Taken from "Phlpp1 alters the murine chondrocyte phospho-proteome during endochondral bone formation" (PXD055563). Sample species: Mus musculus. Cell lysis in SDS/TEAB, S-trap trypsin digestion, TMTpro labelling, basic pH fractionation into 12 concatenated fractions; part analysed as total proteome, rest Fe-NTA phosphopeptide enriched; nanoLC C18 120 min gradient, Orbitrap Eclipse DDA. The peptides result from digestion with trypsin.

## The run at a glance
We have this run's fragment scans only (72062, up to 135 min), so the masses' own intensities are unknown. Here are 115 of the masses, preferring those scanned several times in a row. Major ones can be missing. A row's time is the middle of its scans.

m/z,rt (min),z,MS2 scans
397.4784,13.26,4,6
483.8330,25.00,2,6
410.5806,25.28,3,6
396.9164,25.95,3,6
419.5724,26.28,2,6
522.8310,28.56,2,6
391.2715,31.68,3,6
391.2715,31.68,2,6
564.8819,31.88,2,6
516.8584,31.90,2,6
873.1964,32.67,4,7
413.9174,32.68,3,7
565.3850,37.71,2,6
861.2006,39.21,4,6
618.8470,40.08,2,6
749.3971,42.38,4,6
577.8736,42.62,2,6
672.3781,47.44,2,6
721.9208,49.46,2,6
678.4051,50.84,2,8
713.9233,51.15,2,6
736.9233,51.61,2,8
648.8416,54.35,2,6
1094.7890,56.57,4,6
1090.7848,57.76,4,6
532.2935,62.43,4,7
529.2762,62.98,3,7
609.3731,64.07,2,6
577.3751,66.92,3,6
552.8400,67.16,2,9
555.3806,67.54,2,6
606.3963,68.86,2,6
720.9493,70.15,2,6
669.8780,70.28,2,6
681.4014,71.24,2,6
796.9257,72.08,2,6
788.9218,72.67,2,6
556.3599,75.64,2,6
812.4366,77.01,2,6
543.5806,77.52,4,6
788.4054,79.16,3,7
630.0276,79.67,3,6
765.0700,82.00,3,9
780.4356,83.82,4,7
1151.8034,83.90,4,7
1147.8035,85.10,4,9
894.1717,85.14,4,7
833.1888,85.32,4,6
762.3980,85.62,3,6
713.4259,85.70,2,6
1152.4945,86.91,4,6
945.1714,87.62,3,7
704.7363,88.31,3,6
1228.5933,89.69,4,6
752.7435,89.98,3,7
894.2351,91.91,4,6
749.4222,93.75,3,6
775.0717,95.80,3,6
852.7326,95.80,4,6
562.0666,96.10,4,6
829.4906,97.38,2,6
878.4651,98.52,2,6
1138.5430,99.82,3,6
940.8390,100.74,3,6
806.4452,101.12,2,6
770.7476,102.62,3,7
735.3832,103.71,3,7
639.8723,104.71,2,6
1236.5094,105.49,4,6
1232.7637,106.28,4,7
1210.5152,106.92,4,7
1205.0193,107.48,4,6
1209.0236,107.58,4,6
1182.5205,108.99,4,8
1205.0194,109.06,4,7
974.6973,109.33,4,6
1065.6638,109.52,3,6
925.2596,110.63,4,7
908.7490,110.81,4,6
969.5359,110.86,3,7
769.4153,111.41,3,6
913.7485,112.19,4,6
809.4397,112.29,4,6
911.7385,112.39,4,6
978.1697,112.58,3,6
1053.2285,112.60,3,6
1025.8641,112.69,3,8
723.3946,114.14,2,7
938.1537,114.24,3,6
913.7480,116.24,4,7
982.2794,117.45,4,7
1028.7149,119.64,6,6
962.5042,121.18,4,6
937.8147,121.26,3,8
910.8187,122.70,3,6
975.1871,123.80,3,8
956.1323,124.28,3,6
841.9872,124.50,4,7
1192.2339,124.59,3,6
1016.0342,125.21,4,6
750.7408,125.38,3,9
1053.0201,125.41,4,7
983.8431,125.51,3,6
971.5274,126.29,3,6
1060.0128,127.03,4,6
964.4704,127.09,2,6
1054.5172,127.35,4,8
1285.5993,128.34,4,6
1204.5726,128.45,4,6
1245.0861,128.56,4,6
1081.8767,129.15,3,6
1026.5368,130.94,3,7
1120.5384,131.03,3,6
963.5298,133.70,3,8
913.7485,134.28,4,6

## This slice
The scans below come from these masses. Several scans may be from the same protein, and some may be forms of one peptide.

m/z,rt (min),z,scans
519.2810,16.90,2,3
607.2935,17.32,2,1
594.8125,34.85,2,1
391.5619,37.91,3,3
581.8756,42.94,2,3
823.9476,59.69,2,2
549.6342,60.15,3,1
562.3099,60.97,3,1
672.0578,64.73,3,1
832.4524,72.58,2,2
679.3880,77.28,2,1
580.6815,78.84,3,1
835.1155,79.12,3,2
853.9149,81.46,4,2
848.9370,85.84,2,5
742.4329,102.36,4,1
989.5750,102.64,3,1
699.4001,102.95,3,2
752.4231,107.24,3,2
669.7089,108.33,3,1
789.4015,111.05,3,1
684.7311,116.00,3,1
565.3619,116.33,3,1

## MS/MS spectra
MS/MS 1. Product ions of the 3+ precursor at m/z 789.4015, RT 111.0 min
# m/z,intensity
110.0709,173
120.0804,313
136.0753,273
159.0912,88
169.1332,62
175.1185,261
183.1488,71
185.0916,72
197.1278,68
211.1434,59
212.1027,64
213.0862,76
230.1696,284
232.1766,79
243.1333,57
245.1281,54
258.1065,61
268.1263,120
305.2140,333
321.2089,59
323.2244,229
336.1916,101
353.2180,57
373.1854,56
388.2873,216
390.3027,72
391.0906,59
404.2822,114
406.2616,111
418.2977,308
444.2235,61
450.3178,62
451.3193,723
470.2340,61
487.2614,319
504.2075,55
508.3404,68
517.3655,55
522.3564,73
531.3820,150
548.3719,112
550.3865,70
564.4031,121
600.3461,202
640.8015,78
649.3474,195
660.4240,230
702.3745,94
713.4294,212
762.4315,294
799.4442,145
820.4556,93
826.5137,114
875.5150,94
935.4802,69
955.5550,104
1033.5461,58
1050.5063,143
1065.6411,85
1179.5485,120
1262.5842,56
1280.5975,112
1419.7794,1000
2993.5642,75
Assignment: (tmtpro)-ILEC(cam)DDETMELILPSGAR
Est. probability: 0.99
Alternative assignments: -
Protein: Cytoplasmic 60S subunit biogenesis factor ZNF622 (Znf622, Q91VY9)
Marked peaks: 175.1185 = y1 | 487.2614 = y5 | 600.3461 = y6 | 713.4294 = y7 | 826.5137 = y8 | 955.5550 = y9 | 418.2977 = b1 | 531.3820 = b2 | 660.4240 = b3 | 820.4556 = b4 | 935.4802 = b5 | 1050.5063 = b6 | 1179.5485 = b7 | 1280.5975 = b8 | 373.1854 = y4-NH3 | 470.2340 = y5-NH3 | 1262.5842 = b8-H2O | 390.3027 = a1 | 391.0906 = internal C(cam)DD | 305.2140 = whole tag

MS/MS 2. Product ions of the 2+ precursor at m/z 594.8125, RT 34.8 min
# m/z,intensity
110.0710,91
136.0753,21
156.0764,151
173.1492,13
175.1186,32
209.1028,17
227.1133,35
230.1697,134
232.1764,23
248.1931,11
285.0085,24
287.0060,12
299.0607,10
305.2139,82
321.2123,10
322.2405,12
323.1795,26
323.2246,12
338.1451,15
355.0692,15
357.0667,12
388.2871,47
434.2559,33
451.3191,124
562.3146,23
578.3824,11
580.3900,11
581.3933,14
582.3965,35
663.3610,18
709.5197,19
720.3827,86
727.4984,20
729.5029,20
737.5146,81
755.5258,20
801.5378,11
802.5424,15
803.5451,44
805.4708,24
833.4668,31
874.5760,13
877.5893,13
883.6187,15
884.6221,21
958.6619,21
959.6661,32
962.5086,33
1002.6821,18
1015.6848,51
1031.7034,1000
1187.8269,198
Assignment: (tmtpro)-EQTGLEAH
Est. probability: 0.99
Alternative assignments: -
Protein: Lanosterol synthase (Lss, Q8BLN5)
Marked peaks: 156.0764 = y1 | 227.1133 = y2 | 434.2559 = b1 | 562.3146 = b2 | 663.3610 = b3 | 720.3827 = b4 | 833.4668 = b5 | 962.5086 = b6 | 209.1028 = y2-H2O | 338.1451 = y3-H2O | 805.4708 = a5 | 110.0710 = imm. H | 305.2139 = whole tag

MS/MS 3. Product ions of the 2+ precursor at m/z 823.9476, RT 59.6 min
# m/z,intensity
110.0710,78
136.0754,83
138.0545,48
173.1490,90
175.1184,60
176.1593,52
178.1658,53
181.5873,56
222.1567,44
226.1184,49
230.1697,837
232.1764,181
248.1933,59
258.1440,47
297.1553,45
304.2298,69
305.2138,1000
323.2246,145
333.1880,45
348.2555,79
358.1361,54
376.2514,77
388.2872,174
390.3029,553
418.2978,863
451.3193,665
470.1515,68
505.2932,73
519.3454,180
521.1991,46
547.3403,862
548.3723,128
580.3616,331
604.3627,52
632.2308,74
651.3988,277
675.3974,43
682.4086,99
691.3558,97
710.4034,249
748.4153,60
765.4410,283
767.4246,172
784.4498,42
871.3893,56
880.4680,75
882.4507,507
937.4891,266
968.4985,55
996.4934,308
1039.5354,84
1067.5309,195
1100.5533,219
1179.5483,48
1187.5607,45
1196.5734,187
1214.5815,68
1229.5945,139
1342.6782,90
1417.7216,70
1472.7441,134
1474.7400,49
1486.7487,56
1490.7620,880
Assignment: (tmtpro)-LEYGDNAEK(tmtpro)
Est. probability: 0.99
Alternative assignments: -
Protein: RNA transcription, translation and transport factor protein (RTRAF, Q9CQE8)
Marked peaks: 451.3193 = y1 | 580.3616 = y2 | 651.3988 = y3 | 765.4410 = y4 | 880.4680 = y5 | 937.4891 = y6 | 1100.5533 = y7 | 1229.5945 = y8 | 418.2978 = b1 | 547.3403 = b2 | 710.4034 = b3 | 767.4246 = b4 | 882.4507 = b5 | 996.4934 = b6 | 1067.5309 = b7 | 1196.5734 = b8 | 748.4153 = y4-NH3 | 1179.5483 = b8-NH3 | 390.3029 = a1 | 519.3454 = a2 | 682.4086 = a3 | 968.4985 = a6 | 1039.5354 = a7 | 358.1361 = internal GDNA | 136.0754 = imm. Y | 305.2138 = whole tag

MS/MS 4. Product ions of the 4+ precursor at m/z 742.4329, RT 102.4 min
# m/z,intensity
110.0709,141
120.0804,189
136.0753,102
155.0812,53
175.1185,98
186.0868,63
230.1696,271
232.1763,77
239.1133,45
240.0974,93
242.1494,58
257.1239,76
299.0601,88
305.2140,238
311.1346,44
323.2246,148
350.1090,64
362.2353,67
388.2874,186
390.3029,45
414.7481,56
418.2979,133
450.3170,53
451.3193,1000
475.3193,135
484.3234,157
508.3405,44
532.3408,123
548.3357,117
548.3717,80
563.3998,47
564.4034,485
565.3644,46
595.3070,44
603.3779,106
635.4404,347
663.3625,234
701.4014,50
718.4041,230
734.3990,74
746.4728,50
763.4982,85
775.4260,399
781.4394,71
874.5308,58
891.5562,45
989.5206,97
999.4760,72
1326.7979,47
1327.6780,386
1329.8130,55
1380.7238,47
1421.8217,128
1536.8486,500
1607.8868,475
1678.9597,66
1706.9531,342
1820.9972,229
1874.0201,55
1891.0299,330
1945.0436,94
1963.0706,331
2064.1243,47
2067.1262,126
Assignment: (tmtpro)-GLGADGVDK(tmtpro)DAVNAAIQQAIK(tmtpro)
Est. probability: 0.99
Alternative assignments: -
Protein: Cytoplasmic 60S subunit biogenesis factor ZNF622 (Znf622, Q91VY9)
Marked peaks: 451.3193 = y1 | 564.4034 = y2 | 635.4404 = y3 | 763.4982 = y4 | 891.5562 = y5 | 362.2353 = b1 | 475.3193 = b2 | 532.3408 = b3 | 603.3779 = b4 | 718.4041 = b5 | 775.4260 = b6 | 989.5206 = b8 | 1421.8217 = b9 | 1536.8486 = b10 | 1607.8868 = b11 | 1706.9531 = b12 | 1820.9972 = b13 | 1963.0706 = b15 | 746.4728 = y4-NH3 | 874.5308 = y5-NH3 | 1874.0201 = b14-H2O | 1945.0436 = b15-H2O | 1678.9597 = a12 | 186.0868 = internal NA | 242.1494 = internal IQ | 257.1239 = internal QQ | 548.3357 = internal DK(tmtpro) | 663.3625 = internal DK(tmtpro)D | 734.3990 = internal DK(tmtpro)DA | 305.2140 = whole tag

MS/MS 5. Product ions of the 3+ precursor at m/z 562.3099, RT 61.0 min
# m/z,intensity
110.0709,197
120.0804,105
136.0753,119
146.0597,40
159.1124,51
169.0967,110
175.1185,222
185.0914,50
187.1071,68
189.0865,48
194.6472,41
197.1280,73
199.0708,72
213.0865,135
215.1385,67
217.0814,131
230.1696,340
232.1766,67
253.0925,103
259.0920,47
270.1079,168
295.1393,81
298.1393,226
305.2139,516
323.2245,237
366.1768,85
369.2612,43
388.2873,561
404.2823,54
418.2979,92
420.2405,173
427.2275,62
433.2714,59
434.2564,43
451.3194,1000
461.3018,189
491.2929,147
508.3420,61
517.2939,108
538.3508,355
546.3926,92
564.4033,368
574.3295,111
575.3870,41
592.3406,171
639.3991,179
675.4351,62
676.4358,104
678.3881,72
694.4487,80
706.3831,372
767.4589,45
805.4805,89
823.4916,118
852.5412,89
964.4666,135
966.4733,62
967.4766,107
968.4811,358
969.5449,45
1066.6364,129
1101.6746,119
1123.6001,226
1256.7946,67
Assignment: (tmtpro)-WTNPDGATSK(tmtpro)
Est. probability: 0.99
Alternative assignments: -
Protein: Tensin-2 (Tns2, Q8CGB6)
Marked peaks: 451.3194 = y1 | 538.3508 = y2 | 639.3991 = y3 | 767.4589 = y5 | 491.2929 = b1 | 592.3406 = b2 | 706.3831 = b3 | 574.3295 = b2-H2O | 678.3881 = a3 | 270.1079 = internal PDG | 305.2139 = whole tag

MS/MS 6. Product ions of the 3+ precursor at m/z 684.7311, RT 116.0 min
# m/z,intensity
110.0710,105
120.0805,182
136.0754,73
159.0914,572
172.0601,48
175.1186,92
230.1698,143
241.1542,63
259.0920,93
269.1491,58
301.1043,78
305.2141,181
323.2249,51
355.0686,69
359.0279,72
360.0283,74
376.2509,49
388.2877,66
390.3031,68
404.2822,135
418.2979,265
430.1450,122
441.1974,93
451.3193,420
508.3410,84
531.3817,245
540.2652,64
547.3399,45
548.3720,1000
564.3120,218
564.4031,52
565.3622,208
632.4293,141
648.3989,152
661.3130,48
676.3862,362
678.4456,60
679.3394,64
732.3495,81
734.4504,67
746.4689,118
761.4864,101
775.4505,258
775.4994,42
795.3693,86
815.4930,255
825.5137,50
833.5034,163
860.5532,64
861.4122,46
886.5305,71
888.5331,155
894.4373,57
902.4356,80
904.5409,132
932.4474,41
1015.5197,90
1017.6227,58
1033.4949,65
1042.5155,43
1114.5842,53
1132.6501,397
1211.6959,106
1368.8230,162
Assignment: (tmtpro)-IITNSALDWWPK(tmtpro)
Est. probability: 0.99
Alternative assignments: -
Protein: Neurofibromin (Nf1, Q04690)
Marked peaks: 451.3193 = y1 | 548.3720 = y2 | 734.4504 = y3 | 418.2979 = b1 | 531.3817 = b2 | 632.4293 = b3 | 746.4689 = b4 | 833.5034 = b5 | 904.5409 = b6 | 1017.6227 = b7 | 1132.6501 = b8 | 815.4930 = b5-H2O | 886.5305 = b6-H2O | 390.3031 = a1 | 159.0914 = imm. W | 305.2141 = whole tag
Probable second peptide in the scan: (tmtpro)-IEEVLMTAQAVEEER/3 at m/z 684.36, with 175.1186 = y1 | 547.3399 = b2 | 661.3130 = y5 | 676.3862 = b3 | 732.3495 = y6 | 775.4505 = b4 | 888.5331 = b5

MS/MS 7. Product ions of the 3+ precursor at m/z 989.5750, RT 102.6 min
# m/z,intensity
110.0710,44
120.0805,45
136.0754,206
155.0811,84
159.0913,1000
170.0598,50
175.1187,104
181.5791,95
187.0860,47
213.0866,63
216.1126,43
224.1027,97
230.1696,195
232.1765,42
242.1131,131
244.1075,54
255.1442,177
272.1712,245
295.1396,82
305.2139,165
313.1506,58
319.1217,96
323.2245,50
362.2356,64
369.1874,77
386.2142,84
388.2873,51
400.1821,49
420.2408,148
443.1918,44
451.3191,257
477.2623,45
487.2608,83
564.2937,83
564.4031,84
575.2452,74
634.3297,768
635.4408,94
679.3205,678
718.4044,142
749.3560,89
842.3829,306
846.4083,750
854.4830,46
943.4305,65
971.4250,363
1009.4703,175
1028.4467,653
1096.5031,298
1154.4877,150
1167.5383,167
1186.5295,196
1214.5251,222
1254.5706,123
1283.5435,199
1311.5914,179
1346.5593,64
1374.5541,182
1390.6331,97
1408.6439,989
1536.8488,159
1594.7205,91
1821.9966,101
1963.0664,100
Same neutral mass as scan 4, at another charge and at about the same time. Recurring here: that scan's b1, b5, b10, b15, y1, y2 and y3.
Assignment: (tmtpro)-GLGADGVDK(tmtpro)DAVNAAIQQAIK(tmtpro)
Est. probability: 0.90
Alternative assignments: -
Protein: Cytoplasmic 60S subunit biogenesis factor ZNF622 (Znf622, Q91VY9)
Marked peaks: 451.3191 = y1 | 564.4031 = y2 | 635.4408 = y3 | 362.2356 = b1 | 718.4044 = b5 | 1536.8488 = b10 | 1963.0664 = b15 | 305.2139 = whole tag
Probable second peptide in the scan: (tmtpro)-DGSDYEGWC(cam)WPGSASYPDFTNPR/3 at m/z 990.10, with 175.1187 = y1 | 272.1712 = y2 | 386.2142 = y3 | 477.2623 = b2 | 487.2608 = y4 | 564.2937 = b3 | 634.3297 = y5 | 679.3205 = b4 | 749.3560 = y6 | 842.3829 = b5 | 846.4083 = y7 | 971.4250 = b6 | 1009.4703 = y8 | 1028.4467 = b7 | 1096.5031 = y9 | 1167.5383 = y10 | 1214.5251 = b8 | 1254.5706 = y11 | 1311.5914 = y12 | 1374.5541 = b9 | 1408.6439 = y13 | 1594.7205 = y14

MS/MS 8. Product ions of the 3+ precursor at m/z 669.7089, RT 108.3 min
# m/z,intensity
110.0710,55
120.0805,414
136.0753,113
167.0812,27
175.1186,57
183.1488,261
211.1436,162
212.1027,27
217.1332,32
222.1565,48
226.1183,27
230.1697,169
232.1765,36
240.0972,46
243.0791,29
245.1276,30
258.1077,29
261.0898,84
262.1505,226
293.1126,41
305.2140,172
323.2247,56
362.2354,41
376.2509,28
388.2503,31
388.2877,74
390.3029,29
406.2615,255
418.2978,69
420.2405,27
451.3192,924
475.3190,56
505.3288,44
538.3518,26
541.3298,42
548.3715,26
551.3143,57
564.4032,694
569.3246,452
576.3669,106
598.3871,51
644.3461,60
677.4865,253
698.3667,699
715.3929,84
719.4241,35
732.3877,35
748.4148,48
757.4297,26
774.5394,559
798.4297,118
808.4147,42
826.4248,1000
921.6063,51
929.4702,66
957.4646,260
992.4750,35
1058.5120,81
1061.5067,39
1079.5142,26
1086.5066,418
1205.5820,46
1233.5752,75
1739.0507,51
Assignment: (tmtpro)-TYEQMEFPLLK(tmtpro)
Est. probability: 0.99
Alternative assignments: -
Protein: Activity-dependent neuroprotector homeobox protein (Adnp, Q9Z103)
Marked peaks: 451.3192 = y1 | 564.4032 = y2 | 677.4865 = y3 | 774.5394 = y4 | 921.6063 = y5 | 406.2615 = b1 | 569.3246 = b2 | 698.3667 = b3 | 826.4248 = b4 | 957.4646 = b5 | 1086.5066 = b6 | 1233.5752 = b7 | 551.3143 = b2-H2O | 808.4147 = b4-H2O | 541.3298 = a2 | 798.4297 = a4 | 929.4702 = a5 | 1058.5120 = a6 | 1205.5820 = a7 | 183.1488 = internal PL-CO | 211.1436 = internal PL | 217.1332 = internal FP-CO | 240.0972 = internal EQ-H2O | 243.0791 = internal ME-H2O | 245.1276 = internal FP | 258.1077 = internal EQ | 261.0898 = internal ME | 293.1126 = internal YE | 120.0805 = imm. F | 136.0753 = imm. Y | 305.2140 = whole tag
Probable second peptide in the scan: (tmtpro)-YTYMEEMLGNVAGAR/3 at m/z 670.33, with 175.1186 = y1 | 644.3461 = y7 | 732.3877 = b3 | 757.4297 = y8 | 992.4750 = b5

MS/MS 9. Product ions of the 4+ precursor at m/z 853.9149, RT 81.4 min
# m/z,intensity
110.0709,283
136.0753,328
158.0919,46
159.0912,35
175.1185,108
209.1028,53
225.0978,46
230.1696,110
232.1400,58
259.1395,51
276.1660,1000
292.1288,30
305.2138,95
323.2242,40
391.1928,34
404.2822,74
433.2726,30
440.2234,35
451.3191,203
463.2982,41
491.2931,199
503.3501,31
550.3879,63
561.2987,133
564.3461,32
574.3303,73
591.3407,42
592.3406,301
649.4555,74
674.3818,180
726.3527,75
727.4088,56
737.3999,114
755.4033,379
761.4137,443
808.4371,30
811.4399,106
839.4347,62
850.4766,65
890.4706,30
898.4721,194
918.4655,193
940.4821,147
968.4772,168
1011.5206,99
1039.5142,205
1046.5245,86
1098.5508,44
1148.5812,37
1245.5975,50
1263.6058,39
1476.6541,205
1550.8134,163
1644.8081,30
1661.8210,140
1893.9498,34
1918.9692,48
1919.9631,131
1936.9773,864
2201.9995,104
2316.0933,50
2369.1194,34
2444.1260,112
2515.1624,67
Assignment: (tmtpro)-WTYYQAEDDPGREQTGLEAHSLGLDTR
Est. probability: 0.99
Alternative assignments: -
Protein: Lanosterol synthase (Lss, Q8BLN5)
Marked peaks: 175.1185 = y1 | 276.1660 = y2 | 391.1928 = y3 | 561.2987 = y5 | 674.3818 = y6 | 761.4137 = y7 | 898.4721 = y8 | 1098.5508 = y10 | 1936.9773 = y18 | 491.2931 = b1 | 592.3406 = b2 | 755.4033 = b3 | 918.4655 = b4 | 1046.5245 = b5 | 1476.6541 = b9 | 2201.9995 = b16 | 2444.1260 = b18 | 2515.1624 = b19 | 158.0919 = y1-NH3 | 259.1395 = y2-NH3 | 1918.9692 = y18-H2O | 1919.9631 = y18-NH3 | 574.3303 = b2-H2O | 463.2982 = a1 | 564.3461 = a2 | 727.4088 = a3 | 890.4706 = a4 | 209.1028 = internal AH | 225.0978 = internal HS | 292.1288 = internal YQ | 440.2234 = internal PGRE | 110.0709 = imm. H | 136.0753 = imm. Y | 159.0912 = imm. W | 305.2138 = whole tag

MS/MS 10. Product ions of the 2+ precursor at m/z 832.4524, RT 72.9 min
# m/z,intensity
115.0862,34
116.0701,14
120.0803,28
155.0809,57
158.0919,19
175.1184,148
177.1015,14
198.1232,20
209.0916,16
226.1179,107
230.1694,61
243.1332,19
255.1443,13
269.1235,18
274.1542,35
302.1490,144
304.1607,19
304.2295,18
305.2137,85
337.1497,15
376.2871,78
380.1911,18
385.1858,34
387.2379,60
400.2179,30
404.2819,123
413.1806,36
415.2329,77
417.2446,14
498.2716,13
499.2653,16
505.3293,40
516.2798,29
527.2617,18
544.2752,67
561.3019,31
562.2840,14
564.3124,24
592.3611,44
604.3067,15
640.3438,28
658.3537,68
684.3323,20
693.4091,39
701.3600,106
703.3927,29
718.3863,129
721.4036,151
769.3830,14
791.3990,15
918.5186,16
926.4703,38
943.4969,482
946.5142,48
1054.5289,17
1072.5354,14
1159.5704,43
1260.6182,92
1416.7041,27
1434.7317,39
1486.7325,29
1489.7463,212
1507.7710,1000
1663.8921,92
Assignment: (tmtpro)-VTSEPQPGFLER
Est. probability: 0.99
Alternative assignments: -
Protein: Transmembrane protein 43 (Tmem43, Q9DBS1)
Marked peaks: 175.1184 = y1 | 304.1607 = y2 | 417.2446 = y3 | 564.3124 = y4 | 718.3863 = y6 | 943.4969 = y8 | 1072.5354 = y9 | 1159.5704 = y10 | 1260.6182 = y11 | 404.2819 = b1 | 505.3293 = b2 | 592.3611 = b3 | 721.4036 = b4 | 946.5142 = b6 | 158.0919 = y1-NH3 | 400.2179 = y3-NH3 | 604.3067 = y5-NH3 | 701.3600 = y6-NH3 | 926.4703 = y8-NH3 | 1054.5289 = y9-H2O | 703.3927 = b4-H2O | 376.2871 = a1 | 693.4091 = a4 | 918.5186 = a6 | 1663.8921 = prec | 302.1490 = internal PGF | 380.1911 = internal PQPG | 415.2329 = internal PGFL | 527.2617 = internal PQPGF | 544.2752 = internal PGFLE | 640.3438 = internal PQPGFL | 120.0803 = imm. F | 305.2137 = whole tag

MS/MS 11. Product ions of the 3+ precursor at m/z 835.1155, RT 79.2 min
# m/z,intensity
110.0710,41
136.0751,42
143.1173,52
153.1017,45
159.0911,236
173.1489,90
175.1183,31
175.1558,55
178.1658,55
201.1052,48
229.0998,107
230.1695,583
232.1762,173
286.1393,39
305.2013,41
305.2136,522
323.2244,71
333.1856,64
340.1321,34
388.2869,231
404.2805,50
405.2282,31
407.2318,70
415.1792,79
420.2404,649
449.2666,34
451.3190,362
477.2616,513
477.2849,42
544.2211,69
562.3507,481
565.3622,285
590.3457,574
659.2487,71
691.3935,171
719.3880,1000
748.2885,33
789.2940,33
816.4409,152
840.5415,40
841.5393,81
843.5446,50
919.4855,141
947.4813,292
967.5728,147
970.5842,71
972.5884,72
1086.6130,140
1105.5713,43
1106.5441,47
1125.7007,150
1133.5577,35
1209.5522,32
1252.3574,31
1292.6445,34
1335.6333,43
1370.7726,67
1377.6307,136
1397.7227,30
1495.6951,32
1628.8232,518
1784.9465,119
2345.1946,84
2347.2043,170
Assignment: (tmtpro)-DGIEPMWEDEK(tmtpro)NK(tmtpro)
Est. probability: 0.99
Alternative assignments: -
Protein: Eukaryotic translation initiation factor 4E (Eif4e, P63073)
Marked peaks: 451.3190 = y1 | 565.3622 = y2 | 1370.7726 = y6 | 1784.9465 = y9 | 420.2404 = b1 | 477.2616 = b2 | 590.3457 = b3 | 719.3880 = b4 | 816.4409 = b5 | 947.4813 = b6 | 1133.5577 = b7 | 1377.6307 = b9 | 449.2666 = a2 | 562.3507 = a3 | 691.3935 = a4 | 919.4855 = a6 | 1105.5713 = a7 | 201.1052 = internal PM-CO | 229.0998 = internal PM | 415.1792 = internal PMW | 544.2211 = internal EPMW | 659.2487 = internal PMWED | 159.0911 = imm. W | 305.2136 = whole tag

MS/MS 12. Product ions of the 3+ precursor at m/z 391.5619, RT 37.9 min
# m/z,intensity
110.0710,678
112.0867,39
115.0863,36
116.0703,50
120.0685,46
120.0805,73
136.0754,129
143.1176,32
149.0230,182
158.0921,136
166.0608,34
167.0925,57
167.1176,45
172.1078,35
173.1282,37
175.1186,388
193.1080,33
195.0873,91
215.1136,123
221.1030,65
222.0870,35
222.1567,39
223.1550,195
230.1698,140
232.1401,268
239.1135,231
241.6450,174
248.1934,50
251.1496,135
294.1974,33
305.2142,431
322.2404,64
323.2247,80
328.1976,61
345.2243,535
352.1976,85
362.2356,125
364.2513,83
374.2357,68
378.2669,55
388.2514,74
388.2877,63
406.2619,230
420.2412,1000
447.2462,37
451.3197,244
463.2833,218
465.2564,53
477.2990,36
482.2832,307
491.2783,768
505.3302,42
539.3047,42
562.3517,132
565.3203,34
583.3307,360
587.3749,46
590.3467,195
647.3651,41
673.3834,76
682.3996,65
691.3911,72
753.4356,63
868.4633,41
Assignment: (tmtpro)-DAVTHIGR
Est. probability: 0.99
Alternative assignments: -
Protein: Eukaryotic translation initiation factor 4E (Eif4e, P63073)
Marked peaks: 175.1186 = y1 | 232.1401 = y2 | 345.2243 = y3 | 482.2832 = y4 | 241.6450 = y4++ | 583.3307 = y5 | 682.3996 = y6 | 753.4356 = y7 | 420.2412 = b1 | 491.2783 = b2 | 590.3467 = b3 | 691.3911 = b4 | 158.0921 = y1-NH3 | 215.1136 = y2-NH3 | 328.1976 = y3-NH3 | 465.2564 = y4-NH3 | 565.3203 = y5-H2O | 673.3834 = b4-H2O | 463.2833 = a2 | 562.3517 = a3 | 221.1030 = internal TH-H2O | 223.1550 = internal HI-CO | 239.1135 = internal TH | 251.1496 = internal HI | 352.1976 = internal THI | 110.0710 = imm. H | 112.0867 = imm. R-NH3 | 305.2142 = whole tag

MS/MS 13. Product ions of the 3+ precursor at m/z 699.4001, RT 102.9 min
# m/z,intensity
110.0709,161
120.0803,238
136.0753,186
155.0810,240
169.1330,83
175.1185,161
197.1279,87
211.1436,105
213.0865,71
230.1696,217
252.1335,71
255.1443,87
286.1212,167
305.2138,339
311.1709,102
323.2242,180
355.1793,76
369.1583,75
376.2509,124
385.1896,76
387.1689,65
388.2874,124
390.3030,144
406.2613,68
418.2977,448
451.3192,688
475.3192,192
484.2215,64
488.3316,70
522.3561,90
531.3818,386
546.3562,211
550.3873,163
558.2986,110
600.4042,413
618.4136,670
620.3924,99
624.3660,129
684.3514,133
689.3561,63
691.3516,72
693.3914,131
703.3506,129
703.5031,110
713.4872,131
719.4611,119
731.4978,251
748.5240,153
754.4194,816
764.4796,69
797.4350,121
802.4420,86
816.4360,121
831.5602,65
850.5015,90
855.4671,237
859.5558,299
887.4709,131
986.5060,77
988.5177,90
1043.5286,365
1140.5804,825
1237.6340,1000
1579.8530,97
Assignment: (tmtpro)-LLSLQPPGMTPVSQAPR
Est. probability: 0.99
Alternative assignments: -
Protein: Coronin-7 (Coro7, Q9D2V7)
Marked peaks: 175.1185 = y1 | 558.2986 = y5 | 754.4194 = y7 | 855.4671 = y8 | 986.5060 = y9 | 1043.5286 = y10 | 1140.5804 = y11 | 1237.6340 = y12 | 418.2977 = b1 | 531.3818 = b2 | 618.4136 = b3 | 731.4978 = b4 | 859.5558 = b5 | 255.1443 = y2-NH3 | 600.4042 = b3-H2O | 713.4872 = b4-H2O | 390.3030 = a1 | 703.5031 = a4 | 831.5602 = a5 | 693.3914 = prec-H2O+++ | 155.0810 = internal PG | 169.1330 = internal PV-CO | 197.1279 = internal PV | 252.1335 = internal PPG | 286.1212 = internal PGM | 387.1689 = internal PGMT | 484.2215 = internal PPGMT | 305.2138 = whole tag

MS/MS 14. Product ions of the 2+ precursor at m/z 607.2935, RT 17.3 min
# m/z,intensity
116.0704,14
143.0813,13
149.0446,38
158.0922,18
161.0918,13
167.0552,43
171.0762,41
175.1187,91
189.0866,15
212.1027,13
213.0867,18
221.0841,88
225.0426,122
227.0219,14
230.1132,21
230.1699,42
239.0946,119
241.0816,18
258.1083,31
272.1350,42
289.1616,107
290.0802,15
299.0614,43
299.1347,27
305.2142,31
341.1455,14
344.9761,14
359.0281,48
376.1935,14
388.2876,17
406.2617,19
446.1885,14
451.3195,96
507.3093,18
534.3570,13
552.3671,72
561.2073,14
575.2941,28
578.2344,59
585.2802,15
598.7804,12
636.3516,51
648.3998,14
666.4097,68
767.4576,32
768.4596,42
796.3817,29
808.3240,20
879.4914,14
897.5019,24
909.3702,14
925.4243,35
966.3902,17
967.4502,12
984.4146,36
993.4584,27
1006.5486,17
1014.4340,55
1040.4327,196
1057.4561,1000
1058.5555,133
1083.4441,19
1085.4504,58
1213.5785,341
Assignment: (tmtpro)-TTEC(cam)ENR
Est. probability: 0.85
Alternative assignments: -
Protein: Eukaryotic translation initiation factor 4E (Eif4e, P63073)
Marked peaks: 175.1187 = y1 | 289.1616 = y2 | 578.2344 = y4 | 808.3240 = y6 | 406.2617 = b1 | 507.3093 = b2 | 636.3516 = b3 | 796.3817 = b4 | 925.4243 = b5 | 158.0922 = y1-NH3 | 272.1350 = y2-NH3 | 561.2073 = y4-NH3 | 598.7804 = prec-NH3++ | 1213.5785 = prec | 305.2142 = whole tag

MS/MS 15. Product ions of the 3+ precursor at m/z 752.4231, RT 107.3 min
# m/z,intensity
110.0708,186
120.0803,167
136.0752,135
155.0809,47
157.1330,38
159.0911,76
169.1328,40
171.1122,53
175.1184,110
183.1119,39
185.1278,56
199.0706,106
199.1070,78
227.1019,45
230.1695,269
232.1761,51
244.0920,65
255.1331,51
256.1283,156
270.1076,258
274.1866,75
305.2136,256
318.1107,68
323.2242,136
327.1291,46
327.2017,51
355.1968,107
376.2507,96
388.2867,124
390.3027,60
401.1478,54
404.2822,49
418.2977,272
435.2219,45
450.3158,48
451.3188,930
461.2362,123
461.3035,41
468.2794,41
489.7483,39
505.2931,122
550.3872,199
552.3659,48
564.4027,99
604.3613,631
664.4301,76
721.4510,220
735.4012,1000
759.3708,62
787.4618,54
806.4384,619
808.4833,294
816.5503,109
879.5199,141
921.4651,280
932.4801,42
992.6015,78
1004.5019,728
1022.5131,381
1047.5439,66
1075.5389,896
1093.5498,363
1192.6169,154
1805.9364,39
Assignment: (tmtpro)-AEVMADTAVALASGNVK(tmtpro)
Est. probability: 0.99
Alternative assignments: -
Protein: Neurofibromin (Nf1, Q04690)
Marked peaks: 451.3188 = y1 | 550.3872 = y2 | 664.4301 = y3 | 721.4510 = y4 | 808.4833 = y5 | 879.5199 = y6 | 992.6015 = y7 | 376.2507 = b1 | 505.2931 = b2 | 604.3613 = b3 | 735.4012 = b4 | 806.4384 = b5 | 921.4651 = b6 | 1022.5131 = b7 | 1093.5498 = b8 | 1192.6169 = b9 | 1004.5019 = b7-H2O | 1075.5389 = b8-H2O | 157.1330 = internal AL-CO | 171.1122 = internal AV | 185.1278 = internal AL | 318.1107 = internal MAD | 305.2136 = whole tag

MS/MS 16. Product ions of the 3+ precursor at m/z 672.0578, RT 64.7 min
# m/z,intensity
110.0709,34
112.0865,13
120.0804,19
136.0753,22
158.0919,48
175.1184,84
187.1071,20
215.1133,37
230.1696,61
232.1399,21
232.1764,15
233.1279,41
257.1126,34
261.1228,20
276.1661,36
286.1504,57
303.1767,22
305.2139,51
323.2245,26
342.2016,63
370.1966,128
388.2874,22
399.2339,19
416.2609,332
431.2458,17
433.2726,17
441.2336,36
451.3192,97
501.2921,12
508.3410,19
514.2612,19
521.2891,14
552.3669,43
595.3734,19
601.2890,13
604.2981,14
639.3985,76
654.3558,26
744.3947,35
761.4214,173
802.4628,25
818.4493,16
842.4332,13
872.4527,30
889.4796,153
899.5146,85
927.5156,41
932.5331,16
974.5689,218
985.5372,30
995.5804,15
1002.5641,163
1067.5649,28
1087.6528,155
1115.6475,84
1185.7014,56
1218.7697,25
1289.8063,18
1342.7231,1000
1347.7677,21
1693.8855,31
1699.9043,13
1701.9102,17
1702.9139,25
Assignment: (tmtpro)-QRGDQLIPYSTK(tmtpro)
Est. probability: 0.99
Alternative assignments: -
Protein: Transmembrane protein 43 (Tmem43, Q9DBS1)
Marked peaks: 451.3192 = y1 | 552.3669 = y2 | 639.3985 = y3 | 802.4628 = y4 | 899.5146 = y5 | 433.2726 = b1 | 761.4214 = b4 | 889.4796 = b5 | 1002.5641 = b6 | 1115.6475 = b7 | 995.5804 = y6-NH3 | 744.3947 = b4-NH3 | 872.4527 = b5-NH3 | 985.5372 = b6-NH3 | 974.5689 = a6 | 1087.6528 = a7 | 112.0865 = imm. R-NH3 | 136.0753 = imm. Y | 305.2139 = whole tag

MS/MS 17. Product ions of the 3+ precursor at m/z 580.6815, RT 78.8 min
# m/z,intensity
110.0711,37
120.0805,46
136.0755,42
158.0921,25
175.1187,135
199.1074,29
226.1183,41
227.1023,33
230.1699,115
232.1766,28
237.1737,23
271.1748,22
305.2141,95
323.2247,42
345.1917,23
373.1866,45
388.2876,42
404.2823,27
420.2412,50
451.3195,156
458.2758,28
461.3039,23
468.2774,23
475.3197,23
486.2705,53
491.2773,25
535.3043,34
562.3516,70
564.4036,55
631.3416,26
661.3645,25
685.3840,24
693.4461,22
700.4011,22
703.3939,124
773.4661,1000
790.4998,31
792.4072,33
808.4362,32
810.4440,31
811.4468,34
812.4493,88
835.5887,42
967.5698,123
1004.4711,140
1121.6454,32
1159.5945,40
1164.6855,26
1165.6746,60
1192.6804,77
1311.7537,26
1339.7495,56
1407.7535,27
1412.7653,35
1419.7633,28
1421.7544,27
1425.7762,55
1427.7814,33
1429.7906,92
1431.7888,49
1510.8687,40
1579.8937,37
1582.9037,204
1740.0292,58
Assignment: (tmtpro)-DK(tmtpro)DPGAFLIR
Est. probability: 0.99
Alternative assignments: -
Protein: Tensin-2 (Tns2, Q8CGB6)
Marked peaks: 175.1187 = y1 | 773.4661 = y7 | 420.2412 = b1 | 967.5698 = b3 | 1121.6454 = b5 | 1192.6804 = b6 | 1339.7495 = b7 | 158.0921 = y1-NH3 | 271.1748 = y2-NH3 | 1164.6855 = a6 | 1311.7537 = a7 | 1740.0292 = prec | 226.1183 = internal PGA | 373.1866 = internal PGAF | 486.2705 = internal PGAFL | 120.0805 = imm. F | 305.2141 = whole tag

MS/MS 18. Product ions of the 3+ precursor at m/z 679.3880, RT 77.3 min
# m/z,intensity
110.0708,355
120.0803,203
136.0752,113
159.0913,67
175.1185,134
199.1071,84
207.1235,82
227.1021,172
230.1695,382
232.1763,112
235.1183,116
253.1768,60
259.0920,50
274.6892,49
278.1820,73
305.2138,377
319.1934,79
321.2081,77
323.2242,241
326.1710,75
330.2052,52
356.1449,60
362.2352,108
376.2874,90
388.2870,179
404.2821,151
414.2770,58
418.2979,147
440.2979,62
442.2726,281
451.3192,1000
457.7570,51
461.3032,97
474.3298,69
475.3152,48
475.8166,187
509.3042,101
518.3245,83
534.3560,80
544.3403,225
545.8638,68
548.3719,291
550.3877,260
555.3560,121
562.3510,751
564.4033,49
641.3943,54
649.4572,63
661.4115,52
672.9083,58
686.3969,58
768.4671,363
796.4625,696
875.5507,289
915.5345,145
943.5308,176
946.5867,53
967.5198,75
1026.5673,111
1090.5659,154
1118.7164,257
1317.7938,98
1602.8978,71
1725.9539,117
Assignment: (tmtpro)-VGTPHFM(ox)APEVVK(tmtpro)
Est. probability: 0.99
Alternative assignments: -
Protein: Peripheral plasma membrane protein CASK (Cask, O70589)
Marked peaks: 451.3192 = y1 | 550.3877 = y2 | 649.4572 = y3 | 875.5507 = y5 | 946.5867 = y6 | 404.2821 = b1 | 461.3032 = b2 | 562.3510 = b3 | 796.4625 = b5 | 943.5308 = b6 | 1090.5659 = b7 | 544.3403 = b3-H2O | 641.3943 = b4-H2O | 1026.5673 = b7-CH4SO | 376.2874 = a1 | 534.3560 = a3 | 768.4671 = a5 | 915.5345 = a6 | 199.1071 = internal TP | 207.1235 = internal PH-CO | 227.1021 = internal PE | 235.1183 = internal PH | 326.1710 = internal PEV | 110.0708 = imm. H | 120.0803 = imm. F | 305.2138 = whole tag

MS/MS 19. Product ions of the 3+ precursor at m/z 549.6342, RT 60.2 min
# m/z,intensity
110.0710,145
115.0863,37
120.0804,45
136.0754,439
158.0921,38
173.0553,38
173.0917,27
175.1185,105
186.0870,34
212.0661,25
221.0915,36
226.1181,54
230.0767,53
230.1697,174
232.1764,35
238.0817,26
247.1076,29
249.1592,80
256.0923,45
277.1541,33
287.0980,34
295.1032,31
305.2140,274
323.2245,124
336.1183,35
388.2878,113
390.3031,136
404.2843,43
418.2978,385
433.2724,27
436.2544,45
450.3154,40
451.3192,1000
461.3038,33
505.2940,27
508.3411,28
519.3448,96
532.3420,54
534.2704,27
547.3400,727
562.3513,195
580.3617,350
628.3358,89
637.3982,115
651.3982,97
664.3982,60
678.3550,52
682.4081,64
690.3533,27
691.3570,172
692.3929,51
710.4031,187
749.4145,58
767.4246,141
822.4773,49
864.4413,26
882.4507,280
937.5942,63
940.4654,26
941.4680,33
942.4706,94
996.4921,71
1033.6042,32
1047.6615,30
Same neutral mass as scan 3, at another charge. Recurring here: scan 3's b2, b3, b4, b5, b6, y1, y2 and y3.
Assignment: (tmtpro)-LEYGDNAEK(tmtpro)
Est. probability: 0.99
Alternative assignments: -
Protein: RNA transcription, translation and transport factor protein (RTRAF, Q9CQE8)
Marked peaks: 451.3192 = y1 | 580.3617 = y2 | 651.3982 = y3 | 418.2978 = b1 | 547.3400 = b2 | 710.4031 = b3 | 767.4246 = b4 | 882.4507 = b5 | 996.4921 = b6 | 562.3513 = y2-H2O | 692.3929 = b3-H2O | 749.4145 = b4-H2O | 864.4413 = b5-H2O | 390.3031 = a1 | 519.3448 = a2 | 682.4081 = a3 | 158.0921 = internal NA-CO | 173.0553 = internal GD | 186.0870 = internal NA | 221.0915 = internal YG | 230.0767 = internal DN | 287.0980 = internal GDN | 336.1183 = internal YGD | 136.0754 = imm. Y | 305.2140 = whole tag

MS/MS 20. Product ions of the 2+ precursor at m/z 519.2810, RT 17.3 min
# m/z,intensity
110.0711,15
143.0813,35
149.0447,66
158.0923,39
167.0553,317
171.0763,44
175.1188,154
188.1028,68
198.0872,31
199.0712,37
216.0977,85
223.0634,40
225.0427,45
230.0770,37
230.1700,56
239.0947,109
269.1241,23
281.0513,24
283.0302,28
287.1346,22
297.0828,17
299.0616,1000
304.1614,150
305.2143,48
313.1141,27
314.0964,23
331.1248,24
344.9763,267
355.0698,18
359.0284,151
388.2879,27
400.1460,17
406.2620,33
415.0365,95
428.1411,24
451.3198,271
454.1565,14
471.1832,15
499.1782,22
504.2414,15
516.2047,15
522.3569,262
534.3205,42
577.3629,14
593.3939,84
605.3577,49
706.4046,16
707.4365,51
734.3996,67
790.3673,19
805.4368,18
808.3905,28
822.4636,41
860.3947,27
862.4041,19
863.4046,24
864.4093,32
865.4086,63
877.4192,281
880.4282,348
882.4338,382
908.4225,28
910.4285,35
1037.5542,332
Assignment: NTDNAAK(tmtpro)
Est. probability: 0.99
Alternative assignments: -
Protein: RNA transcription, translation and transport factor protein (RTRAF, Q9CQE8)
Marked peaks: 451.3198 = y1 | 522.3569 = y2 | 593.3939 = y3 | 707.4365 = y4 | 822.4636 = y5 | 216.0977 = b2 | 331.1248 = b3 | 516.2047 = b5 | 805.4368 = y5-NH3 | 198.0872 = b2-H2O | 199.0712 = b2-NH3 | 313.1141 = b3-H2O | 314.0964 = b3-NH3 | 428.1411 = b4-NH3 | 499.1782 = b5-NH3 | 188.1028 = a2 | 1037.5542 = prec | 305.2143 = whole tag

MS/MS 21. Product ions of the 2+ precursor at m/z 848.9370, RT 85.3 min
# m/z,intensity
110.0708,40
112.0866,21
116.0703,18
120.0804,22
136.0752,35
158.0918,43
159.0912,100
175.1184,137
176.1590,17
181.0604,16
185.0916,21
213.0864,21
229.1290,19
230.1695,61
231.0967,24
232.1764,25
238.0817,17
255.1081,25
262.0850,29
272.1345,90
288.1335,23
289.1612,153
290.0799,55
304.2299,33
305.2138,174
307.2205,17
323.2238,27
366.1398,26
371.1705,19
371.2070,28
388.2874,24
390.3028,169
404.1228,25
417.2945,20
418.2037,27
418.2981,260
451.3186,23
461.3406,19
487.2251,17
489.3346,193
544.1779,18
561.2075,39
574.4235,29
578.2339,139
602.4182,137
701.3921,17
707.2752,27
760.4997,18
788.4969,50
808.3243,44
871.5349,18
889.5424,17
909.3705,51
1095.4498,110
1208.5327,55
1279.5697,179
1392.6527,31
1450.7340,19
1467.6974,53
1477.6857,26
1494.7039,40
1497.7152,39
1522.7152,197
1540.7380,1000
Against scan 14, this peptide measures about 483.29 Da heavier. Shared peaks include scan 14's y1, y2, y4 and y6. Moved by the same mass: that scan's b1 to 889.5424 (b5 here).
Assignment: (tmtpro)-IAIWTTEC(cam)ENR
Est. probability: 0.99
Alternative assignments: -
Protein: Eukaryotic translation initiation factor 4E (Eif4e, P63073)
Marked peaks: 175.1184 = y1 | 289.1612 = y2 | 418.2037 = y3 | 578.2339 = y4 | 707.2752 = y5 | 808.3243 = y6 | 909.3705 = y7 | 1095.4498 = y8 | 1208.5327 = y9 | 1279.5697 = y10 | 418.2981 = b1 | 489.3346 = b2 | 602.4182 = b3 | 788.4969 = b4 | 889.5424 = b5 | 158.0918 = y1-NH3 | 272.1345 = y2-NH3 | 561.2075 = y4-NH3 | 871.5349 = b5-H2O | 390.3028 = a1 | 461.3406 = a2 | 574.4235 = a3 | 760.4997 = a4 | 213.0864 = internal TE-H2O | 231.0967 = internal TE | 262.0850 = internal EC(cam)-CO | 288.1335 = internal WT | 290.0799 = internal EC(cam) | 371.2070 = internal AIW | 404.1228 = internal C(cam)EN | 112.0866 = imm. R-NH3 | 159.0912 = imm. W | 305.2138 = whole tag

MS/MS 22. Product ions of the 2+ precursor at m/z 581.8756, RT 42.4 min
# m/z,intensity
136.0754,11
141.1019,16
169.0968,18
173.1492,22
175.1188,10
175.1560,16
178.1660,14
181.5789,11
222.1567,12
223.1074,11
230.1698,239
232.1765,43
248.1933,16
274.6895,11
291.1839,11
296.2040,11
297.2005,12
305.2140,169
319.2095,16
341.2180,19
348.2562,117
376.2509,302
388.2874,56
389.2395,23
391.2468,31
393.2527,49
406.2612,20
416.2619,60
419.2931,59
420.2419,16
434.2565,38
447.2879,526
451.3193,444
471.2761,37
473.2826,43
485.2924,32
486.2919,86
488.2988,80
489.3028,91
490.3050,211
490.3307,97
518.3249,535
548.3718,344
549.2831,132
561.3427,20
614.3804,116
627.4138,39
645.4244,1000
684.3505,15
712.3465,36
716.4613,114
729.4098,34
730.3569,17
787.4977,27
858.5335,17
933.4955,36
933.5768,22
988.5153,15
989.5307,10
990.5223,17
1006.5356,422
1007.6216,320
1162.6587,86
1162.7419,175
Assignment: not identified

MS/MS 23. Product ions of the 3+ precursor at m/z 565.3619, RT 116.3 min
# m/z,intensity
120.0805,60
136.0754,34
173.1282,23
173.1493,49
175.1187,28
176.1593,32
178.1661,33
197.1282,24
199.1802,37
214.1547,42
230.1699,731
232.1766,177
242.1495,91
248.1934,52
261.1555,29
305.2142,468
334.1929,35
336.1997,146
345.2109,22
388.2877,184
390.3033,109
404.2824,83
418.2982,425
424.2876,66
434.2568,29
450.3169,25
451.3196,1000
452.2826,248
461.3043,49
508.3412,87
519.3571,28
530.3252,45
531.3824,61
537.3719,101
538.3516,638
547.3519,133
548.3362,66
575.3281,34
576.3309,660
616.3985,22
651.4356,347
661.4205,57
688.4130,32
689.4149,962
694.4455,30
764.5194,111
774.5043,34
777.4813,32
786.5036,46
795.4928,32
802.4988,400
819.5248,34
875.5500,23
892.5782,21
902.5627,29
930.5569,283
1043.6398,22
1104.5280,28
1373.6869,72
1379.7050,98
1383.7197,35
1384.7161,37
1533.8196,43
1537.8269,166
Assignment: (tmtpro)-VGDIIQIISK(tmtpro)
Est. probability: 0.99
Alternative assignments: -
Protein: Peripheral plasma membrane protein CASK (Cask, O70589)
Marked peaks: 451.3196 = y1 | 538.3516 = y2 | 651.4356 = y3 | 764.5194 = y4 | 892.5782 = y5 | 404.2824 = b1 | 461.3043 = b2 | 576.3309 = b3 | 689.4149 = b4 | 802.4988 = b5 | 930.5569 = b6 | 1043.6398 = b7 | 875.5500 = y5-NH3 | 548.3362 = a3 | 661.4205 = a4 | 774.5043 = a5 | 902.5627 = a6 | 214.1547 = internal IQ-CO | 242.1495 = internal IQ | 305.2142 = whole tag

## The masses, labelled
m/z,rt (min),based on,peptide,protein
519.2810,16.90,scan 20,NTDNAAK(tmtpro),RTRAF
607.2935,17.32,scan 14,(tmtpro)-TTEC(cam)ENR,Eif4e
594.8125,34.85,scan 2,(tmtpro)-EQTGLEAH,Lss
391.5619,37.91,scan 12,(tmtpro)-DAVTHIGR,Eif4e
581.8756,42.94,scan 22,not assigned,-
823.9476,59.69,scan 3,(tmtpro)-LEYGDNAEK(tmtpro),RTRAF
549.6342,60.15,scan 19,(tmtpro)-LEYGDNAEK(tmtpro),RTRAF
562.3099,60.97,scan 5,(tmtpro)-WTNPDGATSK(tmtpro),Tns2
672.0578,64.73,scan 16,(tmtpro)-QRGDQLIPYSTK(tmtpro),Tmem43
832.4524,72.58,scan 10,(tmtpro)-VTSEPQPGFLER,Tmem43
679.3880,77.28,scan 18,(tmtpro)-VGTPHFM(ox)APEVVK(tmtpro),Cask
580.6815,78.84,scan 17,(tmtpro)-DK(tmtpro)DPGAFLIR,Tns2
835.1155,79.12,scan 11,(tmtpro)-DGIEPMWEDEK(tmtpro)NK(tmtpro),Eif4e
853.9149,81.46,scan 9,(tmtpro)-WTYYQAEDDPGREQTGLEAHSLGLDTR,Lss
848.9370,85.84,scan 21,(tmtpro)-IAIWTTEC(cam)ENR,Eif4e
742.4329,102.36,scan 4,(tmtpro)-GLGADGVDK(tmtpro)DAVNAAIQQAIK(tmtpro),Znf622
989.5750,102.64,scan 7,(tmtpro)-GLGADGVDK(tmtpro)DAVNAAIQQAIK(tmtpro),Znf622
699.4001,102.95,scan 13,(tmtpro)-LLSLQPPGMTPVSQAPR,Coro7
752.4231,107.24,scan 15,(tmtpro)-AEVMADTAVALASGNVK(tmtpro),Nf1
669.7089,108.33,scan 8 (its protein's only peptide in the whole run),(tmtpro)-TYEQMEFPLLK(tmtpro),Adnp (rests on one peptide)
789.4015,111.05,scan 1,(tmtpro)-ILEC(cam)DDETMELILPSGAR,Znf622
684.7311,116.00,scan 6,(tmtpro)-IITNSALDWWPK(tmtpro),Nf1
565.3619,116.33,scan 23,(tmtpro)-VGDIIQIISK(tmtpro),Cask

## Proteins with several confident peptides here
- Scans 1, 4 and 7: 2 peptides of Cytoplasmic 60S subunit biogenesis factor ZNF622 (Znf622, Q91VY9). These scans cover residues 119-139 and 372-389 of its 476 residues.
- Scans 2 and 9: 2 peptides of Lanosterol synthase (Lss, Q8BLN5). These scans cover residues 36-62 of its 733 residues.
- Scans 3, 19 and 20: 2 peptides of RNA transcription, translation and transport factor protein (RTRAF, Q9CQE8). These scans cover residues 90-98 and 109-115 of its 244 residues.
- Scans 5 and 17: 2 peptides of Tensin-2 (Tns2, Q8CGB6). These scans cover residues 1147-1156 and 1346-1355 of its 1400 residues.
- Scans 6 and 15: 2 peptides of Neurofibromin (Nf1, Q04690). These scans cover residues 417-428 and 2030-2046 of its 2841 residues.
- Scans 10 and 16: 2 peptides of Transmembrane protein 43 (Tmem43, Q9DBS1). These scans cover residues 17-28 and 267-278 of its 400 residues.
- Scans 11, 12, 14 and 21: 4 peptides of Eukaryotic translation initiation factor 4E (Eif4e, P63073). These scans cover residues 96-108 and 163-181 of its 217 residues.
- Scans 18 and 23: 2 peptides of Peripheral plasma membrane protein CASK (Cask, O70589). These scans cover residues 180-192 and 642-651 of its 926 residues.